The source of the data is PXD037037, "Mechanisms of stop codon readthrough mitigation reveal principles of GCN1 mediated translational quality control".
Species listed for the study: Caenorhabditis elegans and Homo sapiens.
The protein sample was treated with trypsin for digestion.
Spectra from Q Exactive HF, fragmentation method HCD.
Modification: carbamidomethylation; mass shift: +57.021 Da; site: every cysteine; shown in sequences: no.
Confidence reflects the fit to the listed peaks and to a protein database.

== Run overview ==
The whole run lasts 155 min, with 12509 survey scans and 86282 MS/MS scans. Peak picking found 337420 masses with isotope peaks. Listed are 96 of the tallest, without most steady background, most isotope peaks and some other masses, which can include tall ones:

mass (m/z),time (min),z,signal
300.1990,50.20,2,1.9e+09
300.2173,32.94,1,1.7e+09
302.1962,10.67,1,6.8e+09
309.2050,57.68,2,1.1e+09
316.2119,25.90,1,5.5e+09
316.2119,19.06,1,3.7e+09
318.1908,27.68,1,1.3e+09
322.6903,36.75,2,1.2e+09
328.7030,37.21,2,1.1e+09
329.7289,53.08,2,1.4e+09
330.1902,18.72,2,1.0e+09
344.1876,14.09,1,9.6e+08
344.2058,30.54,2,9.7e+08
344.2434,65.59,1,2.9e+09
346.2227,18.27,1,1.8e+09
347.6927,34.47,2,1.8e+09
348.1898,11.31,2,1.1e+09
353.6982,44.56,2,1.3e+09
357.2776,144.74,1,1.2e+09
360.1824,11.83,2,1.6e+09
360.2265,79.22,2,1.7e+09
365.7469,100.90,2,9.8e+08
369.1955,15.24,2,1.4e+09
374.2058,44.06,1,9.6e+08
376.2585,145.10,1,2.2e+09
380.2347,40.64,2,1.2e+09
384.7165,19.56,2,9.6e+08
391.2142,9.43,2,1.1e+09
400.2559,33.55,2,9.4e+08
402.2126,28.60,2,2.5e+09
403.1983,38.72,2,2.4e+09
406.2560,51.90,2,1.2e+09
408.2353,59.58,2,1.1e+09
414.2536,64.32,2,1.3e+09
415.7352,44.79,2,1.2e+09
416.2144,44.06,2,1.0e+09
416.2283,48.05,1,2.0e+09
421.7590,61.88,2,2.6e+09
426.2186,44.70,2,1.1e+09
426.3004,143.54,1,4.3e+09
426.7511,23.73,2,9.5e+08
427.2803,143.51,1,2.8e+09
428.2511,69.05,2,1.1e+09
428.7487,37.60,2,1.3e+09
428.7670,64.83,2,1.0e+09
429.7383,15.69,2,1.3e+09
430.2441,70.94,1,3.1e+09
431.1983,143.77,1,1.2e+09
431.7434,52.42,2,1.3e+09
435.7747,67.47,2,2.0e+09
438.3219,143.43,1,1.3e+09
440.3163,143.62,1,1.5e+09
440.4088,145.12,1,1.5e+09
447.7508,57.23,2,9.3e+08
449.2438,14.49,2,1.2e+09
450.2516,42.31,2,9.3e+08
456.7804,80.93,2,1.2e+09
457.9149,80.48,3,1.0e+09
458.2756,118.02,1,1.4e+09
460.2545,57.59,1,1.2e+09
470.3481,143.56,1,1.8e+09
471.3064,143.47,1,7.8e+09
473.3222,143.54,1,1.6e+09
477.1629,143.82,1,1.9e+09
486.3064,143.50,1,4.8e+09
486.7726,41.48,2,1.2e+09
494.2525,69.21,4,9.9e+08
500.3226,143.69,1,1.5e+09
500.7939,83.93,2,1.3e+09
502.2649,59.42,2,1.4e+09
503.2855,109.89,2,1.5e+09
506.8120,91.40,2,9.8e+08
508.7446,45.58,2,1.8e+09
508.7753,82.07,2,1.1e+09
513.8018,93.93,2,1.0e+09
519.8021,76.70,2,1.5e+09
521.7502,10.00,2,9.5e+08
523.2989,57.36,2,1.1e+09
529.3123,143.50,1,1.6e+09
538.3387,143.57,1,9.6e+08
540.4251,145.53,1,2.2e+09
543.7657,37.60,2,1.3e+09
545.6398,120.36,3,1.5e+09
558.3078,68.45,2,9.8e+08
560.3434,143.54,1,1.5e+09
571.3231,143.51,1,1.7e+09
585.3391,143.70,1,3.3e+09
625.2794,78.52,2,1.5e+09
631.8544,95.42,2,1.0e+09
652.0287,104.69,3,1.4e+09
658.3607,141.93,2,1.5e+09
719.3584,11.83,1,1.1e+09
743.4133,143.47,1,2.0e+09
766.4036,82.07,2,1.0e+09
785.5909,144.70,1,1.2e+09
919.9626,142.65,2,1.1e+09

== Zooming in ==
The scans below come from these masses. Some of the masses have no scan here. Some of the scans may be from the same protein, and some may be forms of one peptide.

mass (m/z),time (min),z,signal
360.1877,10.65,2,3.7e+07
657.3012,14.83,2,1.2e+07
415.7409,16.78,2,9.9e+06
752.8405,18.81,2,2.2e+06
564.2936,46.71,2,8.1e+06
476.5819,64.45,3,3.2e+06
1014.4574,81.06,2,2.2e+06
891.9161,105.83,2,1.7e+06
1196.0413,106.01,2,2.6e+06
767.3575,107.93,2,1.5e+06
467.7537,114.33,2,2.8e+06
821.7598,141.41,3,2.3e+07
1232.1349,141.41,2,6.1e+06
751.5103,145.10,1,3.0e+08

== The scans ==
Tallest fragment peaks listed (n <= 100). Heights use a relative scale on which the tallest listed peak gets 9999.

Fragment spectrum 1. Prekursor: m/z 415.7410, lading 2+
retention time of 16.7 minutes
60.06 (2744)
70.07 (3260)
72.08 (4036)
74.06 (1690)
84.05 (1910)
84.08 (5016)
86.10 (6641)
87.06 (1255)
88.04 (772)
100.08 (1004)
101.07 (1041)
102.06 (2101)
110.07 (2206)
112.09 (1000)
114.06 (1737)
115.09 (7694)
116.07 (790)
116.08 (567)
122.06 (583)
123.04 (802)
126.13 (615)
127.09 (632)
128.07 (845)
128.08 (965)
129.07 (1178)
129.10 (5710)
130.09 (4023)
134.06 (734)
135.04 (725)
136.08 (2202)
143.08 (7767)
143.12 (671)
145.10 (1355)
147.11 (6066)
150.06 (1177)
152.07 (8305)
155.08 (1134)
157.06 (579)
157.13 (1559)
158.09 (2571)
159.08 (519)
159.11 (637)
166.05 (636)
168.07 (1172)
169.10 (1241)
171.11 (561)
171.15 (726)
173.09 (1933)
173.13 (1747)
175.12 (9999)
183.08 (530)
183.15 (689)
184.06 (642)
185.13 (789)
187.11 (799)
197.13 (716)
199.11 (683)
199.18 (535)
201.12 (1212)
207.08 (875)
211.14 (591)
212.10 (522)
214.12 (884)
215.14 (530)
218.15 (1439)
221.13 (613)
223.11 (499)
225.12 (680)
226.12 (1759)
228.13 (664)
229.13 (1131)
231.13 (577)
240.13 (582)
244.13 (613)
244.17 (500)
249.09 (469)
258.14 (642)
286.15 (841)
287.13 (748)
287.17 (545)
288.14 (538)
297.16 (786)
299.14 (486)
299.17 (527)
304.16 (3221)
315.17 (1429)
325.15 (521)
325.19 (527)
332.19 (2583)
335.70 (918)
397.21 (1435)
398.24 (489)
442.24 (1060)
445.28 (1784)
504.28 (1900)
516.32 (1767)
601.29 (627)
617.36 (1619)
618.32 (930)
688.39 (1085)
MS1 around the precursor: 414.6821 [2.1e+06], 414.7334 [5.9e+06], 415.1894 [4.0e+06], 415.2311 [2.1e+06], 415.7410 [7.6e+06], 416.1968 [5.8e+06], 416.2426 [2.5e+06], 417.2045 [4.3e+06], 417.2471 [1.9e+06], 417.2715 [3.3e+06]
What it could be:
#1 KEGIAQGK, uncertain, 45%
#2 TGAGGVAVAK, outside chance, 20%
#3 other, outside chance, 35%
The fragments do not clearly separate these candidates.
Fragment assignments for the leading candidate:
ion	m/z
immonium E-18	84.05
immonium K-17	84.08
immonium L/I	86.10
immonium Q	101.07
immonium E	102.06
y_1-18	129.10
y_1-17	130.09
y_1	147.11
y_2-17	187.11
b_2-18	240.13
b_2	258.14
y_6^2+	287.17
b_3-18	297.16
b_3	315.17
y_3	332.19
y_5	516.32

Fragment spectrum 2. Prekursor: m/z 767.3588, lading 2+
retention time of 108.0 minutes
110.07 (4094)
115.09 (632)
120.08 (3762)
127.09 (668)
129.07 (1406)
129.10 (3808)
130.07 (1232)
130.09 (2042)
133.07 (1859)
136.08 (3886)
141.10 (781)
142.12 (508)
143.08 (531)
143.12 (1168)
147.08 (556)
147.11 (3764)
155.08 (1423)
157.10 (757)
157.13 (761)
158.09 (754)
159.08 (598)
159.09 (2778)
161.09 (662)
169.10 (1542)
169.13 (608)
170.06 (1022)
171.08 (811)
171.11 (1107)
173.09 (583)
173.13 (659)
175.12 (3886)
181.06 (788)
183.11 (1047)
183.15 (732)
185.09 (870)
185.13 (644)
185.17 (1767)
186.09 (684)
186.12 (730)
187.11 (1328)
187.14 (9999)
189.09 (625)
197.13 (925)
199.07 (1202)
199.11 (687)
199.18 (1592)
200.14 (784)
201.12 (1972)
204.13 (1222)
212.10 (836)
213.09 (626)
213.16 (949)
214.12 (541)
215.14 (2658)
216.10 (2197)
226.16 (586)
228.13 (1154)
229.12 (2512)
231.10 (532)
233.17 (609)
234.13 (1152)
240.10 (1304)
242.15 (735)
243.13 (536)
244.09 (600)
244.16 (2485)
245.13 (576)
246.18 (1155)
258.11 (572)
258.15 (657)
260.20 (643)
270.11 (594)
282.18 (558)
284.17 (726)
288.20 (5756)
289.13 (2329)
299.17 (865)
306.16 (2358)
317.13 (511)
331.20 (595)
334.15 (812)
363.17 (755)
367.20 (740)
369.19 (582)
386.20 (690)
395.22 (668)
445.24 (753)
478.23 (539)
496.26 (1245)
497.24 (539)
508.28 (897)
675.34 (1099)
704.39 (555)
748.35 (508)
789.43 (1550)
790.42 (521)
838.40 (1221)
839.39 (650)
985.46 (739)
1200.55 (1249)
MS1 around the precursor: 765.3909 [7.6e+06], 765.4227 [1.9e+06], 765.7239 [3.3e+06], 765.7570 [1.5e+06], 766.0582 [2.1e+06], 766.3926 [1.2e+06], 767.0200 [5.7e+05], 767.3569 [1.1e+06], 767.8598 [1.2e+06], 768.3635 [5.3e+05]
What it could be:
#1 WFSQFYTENSPK, secure, 99%
Fragment assignments:
ion	m/z
immonium F	120.08
y_1-18	129.10
y_1-17	130.09
immonium Y	136.08
y_1	147.11
immonium W	159.09
y_2-18	226.16
y_2	244.16
a_2	306.16
y_3	331.20
b_2	334.15
internal FSQ	363.17
y_4	445.24
y_6	675.34
y_7	838.40
y_8	985.46
y_10	1200.55

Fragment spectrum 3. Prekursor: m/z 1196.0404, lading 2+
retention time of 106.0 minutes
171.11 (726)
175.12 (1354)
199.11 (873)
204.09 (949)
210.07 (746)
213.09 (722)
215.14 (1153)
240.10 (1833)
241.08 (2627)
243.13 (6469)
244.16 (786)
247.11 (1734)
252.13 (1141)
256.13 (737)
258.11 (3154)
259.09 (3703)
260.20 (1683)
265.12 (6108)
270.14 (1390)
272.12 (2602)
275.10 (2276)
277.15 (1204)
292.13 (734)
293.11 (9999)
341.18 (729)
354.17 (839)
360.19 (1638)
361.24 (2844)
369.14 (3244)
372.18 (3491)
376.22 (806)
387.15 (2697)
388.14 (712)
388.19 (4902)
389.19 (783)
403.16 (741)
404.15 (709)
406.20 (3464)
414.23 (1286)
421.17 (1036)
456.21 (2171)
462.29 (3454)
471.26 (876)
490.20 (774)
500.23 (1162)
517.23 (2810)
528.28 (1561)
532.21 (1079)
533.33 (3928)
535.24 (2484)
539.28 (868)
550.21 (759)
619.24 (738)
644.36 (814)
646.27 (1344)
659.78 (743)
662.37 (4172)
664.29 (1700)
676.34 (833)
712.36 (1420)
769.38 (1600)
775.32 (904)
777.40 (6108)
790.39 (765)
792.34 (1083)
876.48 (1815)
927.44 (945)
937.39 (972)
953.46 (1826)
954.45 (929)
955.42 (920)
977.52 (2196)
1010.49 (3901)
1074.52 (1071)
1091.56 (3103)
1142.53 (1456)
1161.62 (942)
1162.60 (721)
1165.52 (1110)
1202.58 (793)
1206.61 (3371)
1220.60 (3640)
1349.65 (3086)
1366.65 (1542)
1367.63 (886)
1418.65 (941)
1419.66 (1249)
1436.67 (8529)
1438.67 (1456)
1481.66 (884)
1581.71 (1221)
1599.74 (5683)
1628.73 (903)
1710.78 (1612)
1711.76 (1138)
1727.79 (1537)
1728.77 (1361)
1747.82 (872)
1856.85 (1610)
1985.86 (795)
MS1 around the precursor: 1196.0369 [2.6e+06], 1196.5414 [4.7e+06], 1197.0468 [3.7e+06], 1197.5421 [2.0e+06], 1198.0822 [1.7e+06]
What it could be:
#1 EYLEEQYSEENTVDEATTLK, secure, 99%
Fragment assignments:
ion	m/z
internal TL	215.14
internal EQ-18	240.10
internal EE-18	241.08
internal LE	243.13
internal EQ	258.11
internal EE	259.09
y_2	260.20
a_2	265.12
b_2-18	275.10
internal YL	277.15
internal QY	292.13
b_2	293.11
internal LEE-18	354.17
y_3	361.24
internal EEQ-18	369.14
internal LEE	372.18
internal EEQ	387.15
b_3-18	388.19
internal EQY-18	403.16
b_3	406.20
internal EQY	421.17
y_4	462.29
b_4-18	517.23
y_5	533.33
b_4	535.24
internal EEQY	550.21
y_6-18	644.36
b_5-18	646.27
y_6	662.37
b_5	664.29
b_6-17	775.32
y_7	777.40
b_6	792.34
y_8	876.48
b_7-18	937.39
b_7	955.42
y_9	977.52
y_10-17	1074.52
y_10	1091.56
y_11	1220.60
y_12	1349.65
y_13-17	1419.66
y_13	1436.67
y_14	1599.74
y_15-17	1710.78
y_15	1727.79
y_16	1856.85

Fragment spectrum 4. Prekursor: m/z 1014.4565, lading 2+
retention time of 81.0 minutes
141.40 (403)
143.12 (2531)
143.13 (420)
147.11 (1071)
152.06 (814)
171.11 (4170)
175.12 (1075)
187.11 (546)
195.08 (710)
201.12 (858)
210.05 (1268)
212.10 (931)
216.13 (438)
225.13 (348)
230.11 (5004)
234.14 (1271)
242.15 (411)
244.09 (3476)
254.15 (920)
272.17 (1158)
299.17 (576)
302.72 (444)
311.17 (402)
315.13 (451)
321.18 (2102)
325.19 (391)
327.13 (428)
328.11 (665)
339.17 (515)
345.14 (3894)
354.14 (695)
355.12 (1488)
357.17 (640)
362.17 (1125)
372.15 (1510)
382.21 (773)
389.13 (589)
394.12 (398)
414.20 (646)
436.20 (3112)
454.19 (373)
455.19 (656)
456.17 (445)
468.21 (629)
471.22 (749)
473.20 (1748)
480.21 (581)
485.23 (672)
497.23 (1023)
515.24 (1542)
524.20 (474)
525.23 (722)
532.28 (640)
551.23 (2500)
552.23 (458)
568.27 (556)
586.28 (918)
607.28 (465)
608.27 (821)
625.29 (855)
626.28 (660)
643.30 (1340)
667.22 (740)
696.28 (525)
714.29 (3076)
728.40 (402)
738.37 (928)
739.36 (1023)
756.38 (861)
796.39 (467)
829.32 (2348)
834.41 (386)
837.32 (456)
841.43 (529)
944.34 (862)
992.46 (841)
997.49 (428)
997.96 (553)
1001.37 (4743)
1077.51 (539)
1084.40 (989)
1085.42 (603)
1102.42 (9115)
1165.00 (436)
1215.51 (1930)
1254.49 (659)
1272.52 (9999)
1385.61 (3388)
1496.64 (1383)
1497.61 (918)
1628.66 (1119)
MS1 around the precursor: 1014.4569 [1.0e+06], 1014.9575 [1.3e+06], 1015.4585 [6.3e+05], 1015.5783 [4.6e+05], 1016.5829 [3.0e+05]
What it could be:
#1 AVTQDQLGITGDDYDDSSK, secure, 99%
Fragment assignments:
ion	m/z
a_2	143.12
y_1	147.11
b_2	171.11
internal VT	201.12
internal TQ-18	212.10
y_2-18	216.13
internal TQ	230.11
y_2	234.14
internal QL	242.15
internal QD	244.09
b_3-18	254.15
b_3	272.17
internal QLG	299.17
y_3	321.18
internal TQD	345.14
internal DQL	357.17
internal QDQ	372.15
b_4-18	382.21
internal TGDD	389.13
internal DDY	394.12
internal DQLG	414.20
y_4	436.20
internal TQDQ	473.20
b_5-18	497.23
b_5	515.24
y_5	551.23
b_6-18	625.29
b_6-17	626.28
b_6	643.30
y_6-18	696.28
y_6	714.29
b_7-18	738.37
b_7-17	739.36
b_7	756.38
b_8-17	796.39
y_7	829.32
y_8	944.34
y_9	1001.37
y_10-18	1084.40
y_10	1102.42
y_11	1215.51
y_12-18	1254.49
y_12	1272.52
y_13	1385.61
y_14-17	1496.64

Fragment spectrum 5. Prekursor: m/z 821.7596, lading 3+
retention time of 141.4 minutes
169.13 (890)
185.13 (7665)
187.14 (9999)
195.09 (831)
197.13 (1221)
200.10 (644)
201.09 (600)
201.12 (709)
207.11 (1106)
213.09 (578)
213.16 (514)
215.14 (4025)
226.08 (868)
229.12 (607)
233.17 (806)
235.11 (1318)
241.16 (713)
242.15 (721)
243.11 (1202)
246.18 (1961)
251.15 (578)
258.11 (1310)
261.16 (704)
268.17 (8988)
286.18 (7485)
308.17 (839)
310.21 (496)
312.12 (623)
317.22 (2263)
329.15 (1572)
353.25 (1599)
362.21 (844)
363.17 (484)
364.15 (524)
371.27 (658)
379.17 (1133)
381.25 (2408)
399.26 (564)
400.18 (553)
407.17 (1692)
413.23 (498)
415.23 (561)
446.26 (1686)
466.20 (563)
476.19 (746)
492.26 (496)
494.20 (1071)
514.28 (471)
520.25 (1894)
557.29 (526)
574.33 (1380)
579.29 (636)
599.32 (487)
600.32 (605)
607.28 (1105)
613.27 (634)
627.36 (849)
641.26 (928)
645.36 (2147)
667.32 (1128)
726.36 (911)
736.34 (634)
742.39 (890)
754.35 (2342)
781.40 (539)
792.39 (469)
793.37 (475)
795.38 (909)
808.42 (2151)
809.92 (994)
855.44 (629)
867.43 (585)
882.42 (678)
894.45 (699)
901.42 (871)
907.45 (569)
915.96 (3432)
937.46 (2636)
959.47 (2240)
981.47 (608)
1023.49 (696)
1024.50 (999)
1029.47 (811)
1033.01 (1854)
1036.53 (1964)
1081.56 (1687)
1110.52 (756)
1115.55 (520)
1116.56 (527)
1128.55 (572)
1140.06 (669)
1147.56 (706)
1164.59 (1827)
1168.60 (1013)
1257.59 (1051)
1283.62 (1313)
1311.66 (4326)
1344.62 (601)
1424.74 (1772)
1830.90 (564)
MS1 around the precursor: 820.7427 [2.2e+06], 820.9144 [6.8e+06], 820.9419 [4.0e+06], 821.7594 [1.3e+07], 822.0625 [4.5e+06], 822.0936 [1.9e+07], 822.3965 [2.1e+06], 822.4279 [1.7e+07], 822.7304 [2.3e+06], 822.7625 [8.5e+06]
What it could be:
#1 AITIFSPDGHLFQVEYAQEAVK, secure, 99%
Fragment assignments:
ion	m/z
b_2	185.13
internal IT-28	187.14
internal GH	195.09
internal IT-18	197.13
internal AQ	200.10
internal EA	201.09
internal VE-28	201.12
internal FS-28	207.11
internal PD	213.09
internal IT	215.14
internal VE	229.12
internal IF-28	233.17
internal FS	235.11
y_2	246.18
internal HL	251.15
internal QE	258.11
internal IF	261.16
b_3-18	268.17
b_3	286.18
internal GHL	308.17
y_3	317.22
internal AQE	329.15
internal TIF	362.21
internal YAQ	363.17
internal EYA	364.15
a_4	371.27
b_4-18	381.25
b_4	399.26
internal PDGH	407.17
y_4	446.26
internal PDGHL	520.25
y_5-17	557.29
y_6	645.36
internal PDGHLF	667.32
y_13^2+	781.40
y_7	808.42
y_14^2+	809.92
y_15^2+	867.43
y_16^2+	915.96
y_8	937.46
y_17^2+	959.47
y_18-17^2+	1024.50
y_18^2+	1033.01
y_9	1036.53
y_20^2+	1140.06
y_10-17	1147.56
y_10	1164.59
y_11	1311.66
y_12	1424.74
y_16	1830.90

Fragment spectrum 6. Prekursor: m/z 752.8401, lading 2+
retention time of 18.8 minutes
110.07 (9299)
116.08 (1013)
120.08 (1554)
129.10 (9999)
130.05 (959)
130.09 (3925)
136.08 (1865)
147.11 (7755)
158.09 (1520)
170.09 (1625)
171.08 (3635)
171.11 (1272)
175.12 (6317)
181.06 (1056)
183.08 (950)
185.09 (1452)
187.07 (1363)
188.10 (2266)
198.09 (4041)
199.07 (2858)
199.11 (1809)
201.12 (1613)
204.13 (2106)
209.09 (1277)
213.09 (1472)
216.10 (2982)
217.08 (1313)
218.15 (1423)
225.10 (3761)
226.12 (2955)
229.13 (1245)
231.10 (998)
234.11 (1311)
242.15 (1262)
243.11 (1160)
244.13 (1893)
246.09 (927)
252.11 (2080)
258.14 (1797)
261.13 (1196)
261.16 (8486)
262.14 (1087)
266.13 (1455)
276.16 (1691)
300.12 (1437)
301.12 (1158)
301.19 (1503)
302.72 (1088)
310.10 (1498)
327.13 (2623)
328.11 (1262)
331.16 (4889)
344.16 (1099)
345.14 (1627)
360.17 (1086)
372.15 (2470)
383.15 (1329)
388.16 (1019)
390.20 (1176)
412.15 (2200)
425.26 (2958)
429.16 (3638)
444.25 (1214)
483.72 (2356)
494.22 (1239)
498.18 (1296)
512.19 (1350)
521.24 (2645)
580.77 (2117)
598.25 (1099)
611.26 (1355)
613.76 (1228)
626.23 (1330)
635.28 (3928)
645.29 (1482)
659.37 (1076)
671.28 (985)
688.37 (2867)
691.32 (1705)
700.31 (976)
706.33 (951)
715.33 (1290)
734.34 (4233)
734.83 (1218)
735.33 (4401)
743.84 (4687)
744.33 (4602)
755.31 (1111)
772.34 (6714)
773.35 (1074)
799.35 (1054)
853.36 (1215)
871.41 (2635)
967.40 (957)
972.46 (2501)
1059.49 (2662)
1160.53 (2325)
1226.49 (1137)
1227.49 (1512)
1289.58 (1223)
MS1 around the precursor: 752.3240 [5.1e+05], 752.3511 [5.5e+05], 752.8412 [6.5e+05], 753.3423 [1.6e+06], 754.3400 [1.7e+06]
What it could be:
#1 QSETSTVHNMENK, secure, 99%
Fragment assignments:
ion	m/z
immonium H	110.07
y_1-18	129.10
y_1-17	130.09
y_1	147.11
a_2	188.10
b_2-18	198.09
b_2-17	199.07
internal TV	201.12
internal ET-18	213.09
b_2	216.10
internal SE	217.08
internal ET	231.10
y_2-17	244.13
internal NM	246.09
internal HN	252.11
y_2	261.16
b_3-18	327.13
b_3-17	328.11
b_3	345.14
y_3	390.20
b_4-17	429.16
b_9-18^2+	483.72
internal HNME	512.19
y_4	521.24
y_10^2+	580.77
b_11-18^2+	613.76
y_5	635.28
y_11^2+	645.29
b_12-17^2+	671.28
b_7-18	715.33
precursor-18^2+	743.84
precursor-17^2+	744.33
y_6-17	755.31
y_6	772.34
b_8-17	853.36
y_7	871.41
b_9-17	967.40
y_8	972.46
y_9	1059.49
y_10	1160.53
b_11-17	1227.49
y_11	1289.58

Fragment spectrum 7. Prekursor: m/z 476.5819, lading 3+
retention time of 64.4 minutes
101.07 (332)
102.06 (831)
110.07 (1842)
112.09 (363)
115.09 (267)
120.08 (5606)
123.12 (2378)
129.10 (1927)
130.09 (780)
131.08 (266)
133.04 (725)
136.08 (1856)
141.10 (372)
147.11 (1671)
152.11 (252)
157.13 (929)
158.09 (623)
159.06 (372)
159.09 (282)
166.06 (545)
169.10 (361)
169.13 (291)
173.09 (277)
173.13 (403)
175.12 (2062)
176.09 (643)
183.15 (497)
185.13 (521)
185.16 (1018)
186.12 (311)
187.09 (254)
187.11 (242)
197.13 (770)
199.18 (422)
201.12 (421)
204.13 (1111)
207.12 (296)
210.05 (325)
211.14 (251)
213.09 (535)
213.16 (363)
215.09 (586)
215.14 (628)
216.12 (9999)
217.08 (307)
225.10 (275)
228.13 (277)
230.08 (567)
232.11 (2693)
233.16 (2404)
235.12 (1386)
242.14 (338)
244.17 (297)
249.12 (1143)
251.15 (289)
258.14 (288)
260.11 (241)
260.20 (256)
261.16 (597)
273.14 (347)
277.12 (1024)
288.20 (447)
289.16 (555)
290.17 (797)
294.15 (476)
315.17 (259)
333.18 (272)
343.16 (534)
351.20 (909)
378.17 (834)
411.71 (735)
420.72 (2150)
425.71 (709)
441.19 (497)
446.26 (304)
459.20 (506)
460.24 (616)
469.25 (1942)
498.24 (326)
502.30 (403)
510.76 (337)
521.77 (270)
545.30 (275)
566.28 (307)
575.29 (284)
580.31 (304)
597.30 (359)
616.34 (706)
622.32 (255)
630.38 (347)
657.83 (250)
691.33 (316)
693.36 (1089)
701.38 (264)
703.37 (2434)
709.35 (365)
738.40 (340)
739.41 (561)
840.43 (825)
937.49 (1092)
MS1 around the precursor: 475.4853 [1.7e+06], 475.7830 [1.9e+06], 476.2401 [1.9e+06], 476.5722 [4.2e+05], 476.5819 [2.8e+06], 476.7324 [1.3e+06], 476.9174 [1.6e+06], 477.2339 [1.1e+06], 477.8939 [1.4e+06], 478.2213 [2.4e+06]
What it could be:
#1 LFETPHSAEQIR, secure, 99%
Fragment assignments:
ion	m/z
immonium Q	101.07
immonium E	102.06
immonium H	110.07
immonium R-17	112.09
immonium F	120.08
y_1-17	158.09
y_1	175.12
a_2	233.16
b_2	261.16
y_2	288.20
internal FET	378.17
y_7-18^2+	411.71
y_7^2+	420.72
y_8-18^2+	460.24
y_8^2+	469.25
y_9-18^2+	510.76
y_4	545.30
y_10-18^2+	575.29
y_5	616.34
y_11^2+	657.83
y_6	703.37
y_7	840.43
y_8	937.49

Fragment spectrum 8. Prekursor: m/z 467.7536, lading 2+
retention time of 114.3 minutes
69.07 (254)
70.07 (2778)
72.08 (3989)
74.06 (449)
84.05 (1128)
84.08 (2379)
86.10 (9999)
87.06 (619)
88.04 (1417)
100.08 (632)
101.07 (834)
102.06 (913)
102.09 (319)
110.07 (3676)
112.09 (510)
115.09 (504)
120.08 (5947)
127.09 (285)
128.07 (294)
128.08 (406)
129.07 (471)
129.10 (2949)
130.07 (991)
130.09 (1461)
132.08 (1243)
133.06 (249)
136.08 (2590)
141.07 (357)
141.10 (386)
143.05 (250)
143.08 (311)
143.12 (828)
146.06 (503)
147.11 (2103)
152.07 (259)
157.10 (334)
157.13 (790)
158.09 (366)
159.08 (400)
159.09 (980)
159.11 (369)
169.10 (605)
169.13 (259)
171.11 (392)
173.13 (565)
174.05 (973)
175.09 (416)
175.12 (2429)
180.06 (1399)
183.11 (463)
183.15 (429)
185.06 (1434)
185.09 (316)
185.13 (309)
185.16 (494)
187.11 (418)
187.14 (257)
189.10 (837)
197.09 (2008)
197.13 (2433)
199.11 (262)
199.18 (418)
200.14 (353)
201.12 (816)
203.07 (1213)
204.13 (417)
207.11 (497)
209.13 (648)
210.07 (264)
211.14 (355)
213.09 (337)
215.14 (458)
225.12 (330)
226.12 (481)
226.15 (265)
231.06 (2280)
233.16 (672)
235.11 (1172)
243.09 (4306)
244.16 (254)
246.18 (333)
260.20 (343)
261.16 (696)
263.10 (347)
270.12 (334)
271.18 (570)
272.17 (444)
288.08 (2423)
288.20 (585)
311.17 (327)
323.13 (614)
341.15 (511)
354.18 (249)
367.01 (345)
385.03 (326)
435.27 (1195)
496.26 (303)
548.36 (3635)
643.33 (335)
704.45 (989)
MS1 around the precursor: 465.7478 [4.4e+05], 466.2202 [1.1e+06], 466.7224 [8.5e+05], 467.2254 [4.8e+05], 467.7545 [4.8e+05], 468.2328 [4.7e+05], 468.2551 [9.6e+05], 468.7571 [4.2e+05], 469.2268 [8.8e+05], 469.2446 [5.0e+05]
What it could be:
#1 DDGVLFLR, secure, 99%
Fragment assignments:
ion	m/z
immonium V	72.08
immonium L/I	86.10
a_1	88.04
immonium R-17	112.09
immonium F	120.08
y_1-17	158.09
y_1	175.12
a_2	203.07
b_2	231.06
y_2-17	271.18
b_3	288.08
y_2	288.20
y_3	435.27
y_4	548.36
y_6	704.45

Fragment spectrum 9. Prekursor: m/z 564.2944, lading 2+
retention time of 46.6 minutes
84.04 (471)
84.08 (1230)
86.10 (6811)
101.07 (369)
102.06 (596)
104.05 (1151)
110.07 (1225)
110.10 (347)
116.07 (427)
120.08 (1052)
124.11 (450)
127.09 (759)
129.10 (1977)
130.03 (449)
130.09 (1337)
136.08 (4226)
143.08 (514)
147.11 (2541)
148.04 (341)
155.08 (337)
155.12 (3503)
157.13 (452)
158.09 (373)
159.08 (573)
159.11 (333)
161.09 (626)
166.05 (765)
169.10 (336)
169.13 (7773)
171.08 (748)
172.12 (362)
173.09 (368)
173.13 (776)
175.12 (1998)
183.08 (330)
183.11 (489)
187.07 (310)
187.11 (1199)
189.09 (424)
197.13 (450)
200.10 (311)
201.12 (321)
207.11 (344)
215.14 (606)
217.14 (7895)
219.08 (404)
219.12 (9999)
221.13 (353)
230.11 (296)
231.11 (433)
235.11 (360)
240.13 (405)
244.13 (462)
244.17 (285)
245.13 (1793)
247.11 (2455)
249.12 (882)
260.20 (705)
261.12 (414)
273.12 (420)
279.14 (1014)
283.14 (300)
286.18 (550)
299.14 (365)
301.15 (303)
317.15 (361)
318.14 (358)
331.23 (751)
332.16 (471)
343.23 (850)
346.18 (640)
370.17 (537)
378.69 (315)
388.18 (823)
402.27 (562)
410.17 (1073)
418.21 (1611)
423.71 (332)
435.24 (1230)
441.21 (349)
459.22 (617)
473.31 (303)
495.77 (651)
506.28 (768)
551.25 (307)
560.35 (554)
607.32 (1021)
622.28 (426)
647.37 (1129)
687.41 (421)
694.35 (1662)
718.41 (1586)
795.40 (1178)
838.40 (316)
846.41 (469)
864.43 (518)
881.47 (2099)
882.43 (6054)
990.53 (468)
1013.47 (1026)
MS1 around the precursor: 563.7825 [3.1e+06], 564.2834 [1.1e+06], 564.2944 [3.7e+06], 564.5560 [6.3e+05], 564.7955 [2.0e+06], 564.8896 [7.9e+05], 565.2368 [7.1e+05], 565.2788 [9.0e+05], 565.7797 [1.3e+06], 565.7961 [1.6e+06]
What it could be:
#1 M[Oxidation]VYASSAAAIK, secure, 99%
Fragment assignments:
ion	m/z
immonium K-17	84.08
immonium L/I	86.10
immonium M	104.05
y_1-18	129.10
y_1-17	130.09
immonium Y	136.08
y_1	147.11
b_2-64	183.11
a_2	219.12
internal SAA	230.11
b_2	247.11
y_2	260.20
internal SAAA	301.15
internal ASSA	317.15
y_3	331.23
b_3-64	346.18
y_4	402.27
b_3	410.17
y_5	473.31
y_6	560.35
y_7	647.37
y_8	718.41
y_9	881.47

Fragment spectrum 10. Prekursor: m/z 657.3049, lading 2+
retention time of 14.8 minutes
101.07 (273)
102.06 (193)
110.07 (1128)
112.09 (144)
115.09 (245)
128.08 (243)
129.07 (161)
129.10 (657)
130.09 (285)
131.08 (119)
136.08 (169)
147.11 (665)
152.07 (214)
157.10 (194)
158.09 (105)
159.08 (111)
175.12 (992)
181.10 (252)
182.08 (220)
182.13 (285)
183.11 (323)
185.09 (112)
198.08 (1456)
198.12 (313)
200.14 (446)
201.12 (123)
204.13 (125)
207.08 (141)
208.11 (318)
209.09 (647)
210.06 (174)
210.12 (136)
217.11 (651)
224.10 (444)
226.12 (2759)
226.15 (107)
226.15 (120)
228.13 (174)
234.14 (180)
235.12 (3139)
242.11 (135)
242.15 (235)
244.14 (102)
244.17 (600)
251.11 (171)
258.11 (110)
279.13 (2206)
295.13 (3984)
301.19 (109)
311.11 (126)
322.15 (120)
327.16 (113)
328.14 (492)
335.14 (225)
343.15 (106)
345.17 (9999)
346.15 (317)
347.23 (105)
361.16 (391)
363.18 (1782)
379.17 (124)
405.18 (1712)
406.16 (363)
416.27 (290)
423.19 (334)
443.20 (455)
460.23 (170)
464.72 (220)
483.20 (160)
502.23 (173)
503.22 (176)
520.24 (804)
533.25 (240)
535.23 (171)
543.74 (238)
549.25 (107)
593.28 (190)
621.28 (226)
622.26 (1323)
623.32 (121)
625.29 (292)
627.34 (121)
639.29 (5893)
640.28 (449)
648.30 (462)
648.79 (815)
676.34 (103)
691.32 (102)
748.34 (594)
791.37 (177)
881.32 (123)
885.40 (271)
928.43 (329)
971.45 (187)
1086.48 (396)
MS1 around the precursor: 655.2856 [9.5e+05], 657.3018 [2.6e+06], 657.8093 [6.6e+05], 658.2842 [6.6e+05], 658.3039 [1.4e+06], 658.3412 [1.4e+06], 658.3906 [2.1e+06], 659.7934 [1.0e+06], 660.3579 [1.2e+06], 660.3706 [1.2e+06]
What it could be:
#1 QVSNHGCDIQR, probable, 90%
Fragment assignments:
ion	m/z
a_1	101.07
immonium H	110.07
immonium R-17	112.09
y_1-17	158.09
y_1	175.12
a_2	200.14
b_2-18	210.12
b_2	228.13
y_3	416.27
y_7^2+	443.20
y_9-17^2+	535.23
y_9^2+	543.74
b_5-17	549.25
y_10^2+	593.28
precursor-18^2+	648.30
precursor-17^2+	648.79
y_5	691.32
y_6	748.34
b_8-17	881.32
y_7	885.40
y_9	1086.48

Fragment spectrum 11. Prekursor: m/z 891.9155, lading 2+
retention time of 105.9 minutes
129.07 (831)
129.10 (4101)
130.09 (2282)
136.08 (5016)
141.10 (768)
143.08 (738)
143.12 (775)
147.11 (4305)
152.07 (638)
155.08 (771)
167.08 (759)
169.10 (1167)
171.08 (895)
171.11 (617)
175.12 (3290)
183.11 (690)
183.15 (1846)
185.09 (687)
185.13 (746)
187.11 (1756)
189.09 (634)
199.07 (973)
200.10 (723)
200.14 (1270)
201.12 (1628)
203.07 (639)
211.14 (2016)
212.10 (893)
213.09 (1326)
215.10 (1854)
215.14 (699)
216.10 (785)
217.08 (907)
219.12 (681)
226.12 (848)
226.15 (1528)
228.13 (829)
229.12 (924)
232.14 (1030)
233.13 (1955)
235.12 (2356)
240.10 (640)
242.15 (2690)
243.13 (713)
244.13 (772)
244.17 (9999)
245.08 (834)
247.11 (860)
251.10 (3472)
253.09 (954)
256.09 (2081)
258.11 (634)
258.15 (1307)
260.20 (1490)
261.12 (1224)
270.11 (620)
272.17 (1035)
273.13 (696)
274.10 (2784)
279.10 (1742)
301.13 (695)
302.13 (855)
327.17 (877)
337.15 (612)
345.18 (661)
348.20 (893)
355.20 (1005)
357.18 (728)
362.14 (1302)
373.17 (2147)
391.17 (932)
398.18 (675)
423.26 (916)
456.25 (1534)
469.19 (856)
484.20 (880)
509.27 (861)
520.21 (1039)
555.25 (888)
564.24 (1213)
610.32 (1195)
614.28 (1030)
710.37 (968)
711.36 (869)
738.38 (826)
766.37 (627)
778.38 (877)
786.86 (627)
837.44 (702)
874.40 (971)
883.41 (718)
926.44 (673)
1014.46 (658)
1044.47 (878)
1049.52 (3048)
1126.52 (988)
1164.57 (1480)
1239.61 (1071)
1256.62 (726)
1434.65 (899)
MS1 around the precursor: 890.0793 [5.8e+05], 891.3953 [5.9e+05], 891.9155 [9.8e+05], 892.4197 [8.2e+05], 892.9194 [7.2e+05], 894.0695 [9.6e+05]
What it could be:
#1 [Acetyl]-SSGVM[Oxidation]VDPDVQTSFQK, secure, 99%
Fragment assignments:
ion	m/z
y_1-18	129.10
y_1-17	130.09
y_1	147.11
a_2	189.09
b_2-18	199.07
b_2	217.08
b_3-18	256.09
y_2-17	258.15
b_3	274.10
a_4	345.18
internal M[Oxidation]VD	362.14
b_4	373.17
internal SGVM[Oxidation]	391.17
y_4	509.27
b_5	520.21
y_5	610.32
y_6	738.38
y_7	837.44
precursor-17^2+	883.41
y_9	1049.52
y_10	1164.57

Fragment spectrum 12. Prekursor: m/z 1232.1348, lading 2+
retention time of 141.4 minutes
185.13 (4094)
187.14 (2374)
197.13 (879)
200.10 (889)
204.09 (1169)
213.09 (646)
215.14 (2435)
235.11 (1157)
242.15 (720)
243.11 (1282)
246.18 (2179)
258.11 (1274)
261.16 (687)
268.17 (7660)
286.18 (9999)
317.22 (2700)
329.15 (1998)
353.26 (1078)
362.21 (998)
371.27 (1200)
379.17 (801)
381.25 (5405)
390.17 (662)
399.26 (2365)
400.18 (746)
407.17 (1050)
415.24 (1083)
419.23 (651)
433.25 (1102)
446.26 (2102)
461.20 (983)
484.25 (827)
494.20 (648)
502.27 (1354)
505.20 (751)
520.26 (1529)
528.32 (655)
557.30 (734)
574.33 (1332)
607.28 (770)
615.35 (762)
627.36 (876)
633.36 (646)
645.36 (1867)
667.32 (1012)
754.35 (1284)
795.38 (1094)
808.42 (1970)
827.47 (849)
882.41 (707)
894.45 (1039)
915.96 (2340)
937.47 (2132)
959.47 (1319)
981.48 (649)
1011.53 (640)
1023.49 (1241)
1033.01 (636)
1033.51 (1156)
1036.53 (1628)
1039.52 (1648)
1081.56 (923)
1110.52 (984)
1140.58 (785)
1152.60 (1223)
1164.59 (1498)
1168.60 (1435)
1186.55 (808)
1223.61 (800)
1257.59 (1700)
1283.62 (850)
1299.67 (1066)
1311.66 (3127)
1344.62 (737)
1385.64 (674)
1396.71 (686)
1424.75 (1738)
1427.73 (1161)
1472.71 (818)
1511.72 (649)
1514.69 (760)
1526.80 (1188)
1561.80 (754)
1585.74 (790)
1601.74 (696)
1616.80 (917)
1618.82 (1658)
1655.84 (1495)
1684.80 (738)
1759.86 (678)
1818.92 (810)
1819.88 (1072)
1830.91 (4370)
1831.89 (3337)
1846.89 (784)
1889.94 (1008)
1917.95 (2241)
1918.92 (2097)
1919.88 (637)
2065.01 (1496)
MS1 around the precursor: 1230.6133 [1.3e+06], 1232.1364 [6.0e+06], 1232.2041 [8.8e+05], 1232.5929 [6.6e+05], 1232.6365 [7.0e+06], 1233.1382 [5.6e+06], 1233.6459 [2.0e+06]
Same neutral mass as scan 5, at another charge and at about the same time. The peaks in common include scan 5's y_9, y_10, y_11, y_12, y_16, y_16^2+, y_17^2+ and y_18^2+.
What it could be:
#1 AITIFSPDGHLFQVEYAQEAVK, secure, 99%
Fragment assignments:
ion	m/z
b_2	185.13
internal IT-28	187.14
internal IT-18	197.13
internal AQ	200.10
internal PD	213.09
internal IT	215.14
internal FS	235.11
y_2	246.18
internal QE	258.11
internal IF	261.16
b_3-18	268.17
b_3	286.18
y_3	317.22
internal AQE	329.15
internal TIF	362.21
a_4	371.27
b_4-18	381.25
b_4	399.26
internal AQEA	400.18
internal PDGH	407.17
y_4	446.26
b_5-18	528.32
y_5-17	557.30
y_5	574.33
b_6-18	615.35
b_6	633.36
y_6	645.36
internal PDGHLF	667.32
y_7	808.42
y_16^2+	915.96
y_8	937.47
y_17^2+	959.47
a_10	1011.53
y_18^2+	1033.01
y_18^2+ isotope	1033.51
y_9	1036.53
b_10	1039.52
b_11	1152.60
y_10	1164.59
precursor-17^2+	1223.61
b_12	1299.67
y_11	1311.66
y_12	1424.75
b_13	1427.73
b_14	1526.80
y_13	1561.80
y_14	1618.82
b_15	1655.84
b_16	1818.92
y_16	1830.91
b_17	1889.94
y_17	1917.95
y_18	2065.01

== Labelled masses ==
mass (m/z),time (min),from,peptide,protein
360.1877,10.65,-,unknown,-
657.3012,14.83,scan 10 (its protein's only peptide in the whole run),QVSNHGCDIQR,fat-6 (rests on one peptide)
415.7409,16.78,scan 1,KEGIAQGK (only a guess),"mrp-7, if the peptide is right"
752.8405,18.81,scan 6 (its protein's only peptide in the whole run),QSETSTVHNMENK,penr-1 (rests on one peptide)
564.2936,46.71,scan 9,M[Oxidation]VYASSAAAIK,F53E2.2
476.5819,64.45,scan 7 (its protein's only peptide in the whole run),LFETPHSAEQIR,Sulfhydryl oxidase (Q20063) (rests on one peptide)
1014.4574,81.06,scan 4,AVTQDQLGITGDDYDDSSK,F53E2.2
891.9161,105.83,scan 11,[Acetyl]-SSGVM[Oxidation]VDPDVQTSFQK,F53E2.2
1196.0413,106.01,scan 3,EYLEEQYSEENTVDEATTLK,pas-4
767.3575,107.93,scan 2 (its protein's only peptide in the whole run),WFSQFYTENSPK,daf-36 (rests on one peptide)
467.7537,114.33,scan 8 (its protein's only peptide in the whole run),DDGVLFLR,inx-16 (rests on one peptide)
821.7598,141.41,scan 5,AITIFSPDGHLFQVEYAQEAVK,pas-4
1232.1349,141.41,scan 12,AITIFSPDGHLFQVEYAQEAVK,pas-4
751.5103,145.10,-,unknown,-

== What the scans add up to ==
- Scans 3, 5 and 12: 2 peptides of Proteasome subunit alpha type-7 (pas-4, Q95005). These scans cover residues 7-28 and 171-190 of its 253 residues.
- Scans 4, 9 and 11: 3 peptides of Actin-depolymerizing factor 1, isoforms a/b (F53E2.2, Q07750). These scans cover residues 2-17, 42-60 and 120-130 of its 212 residues.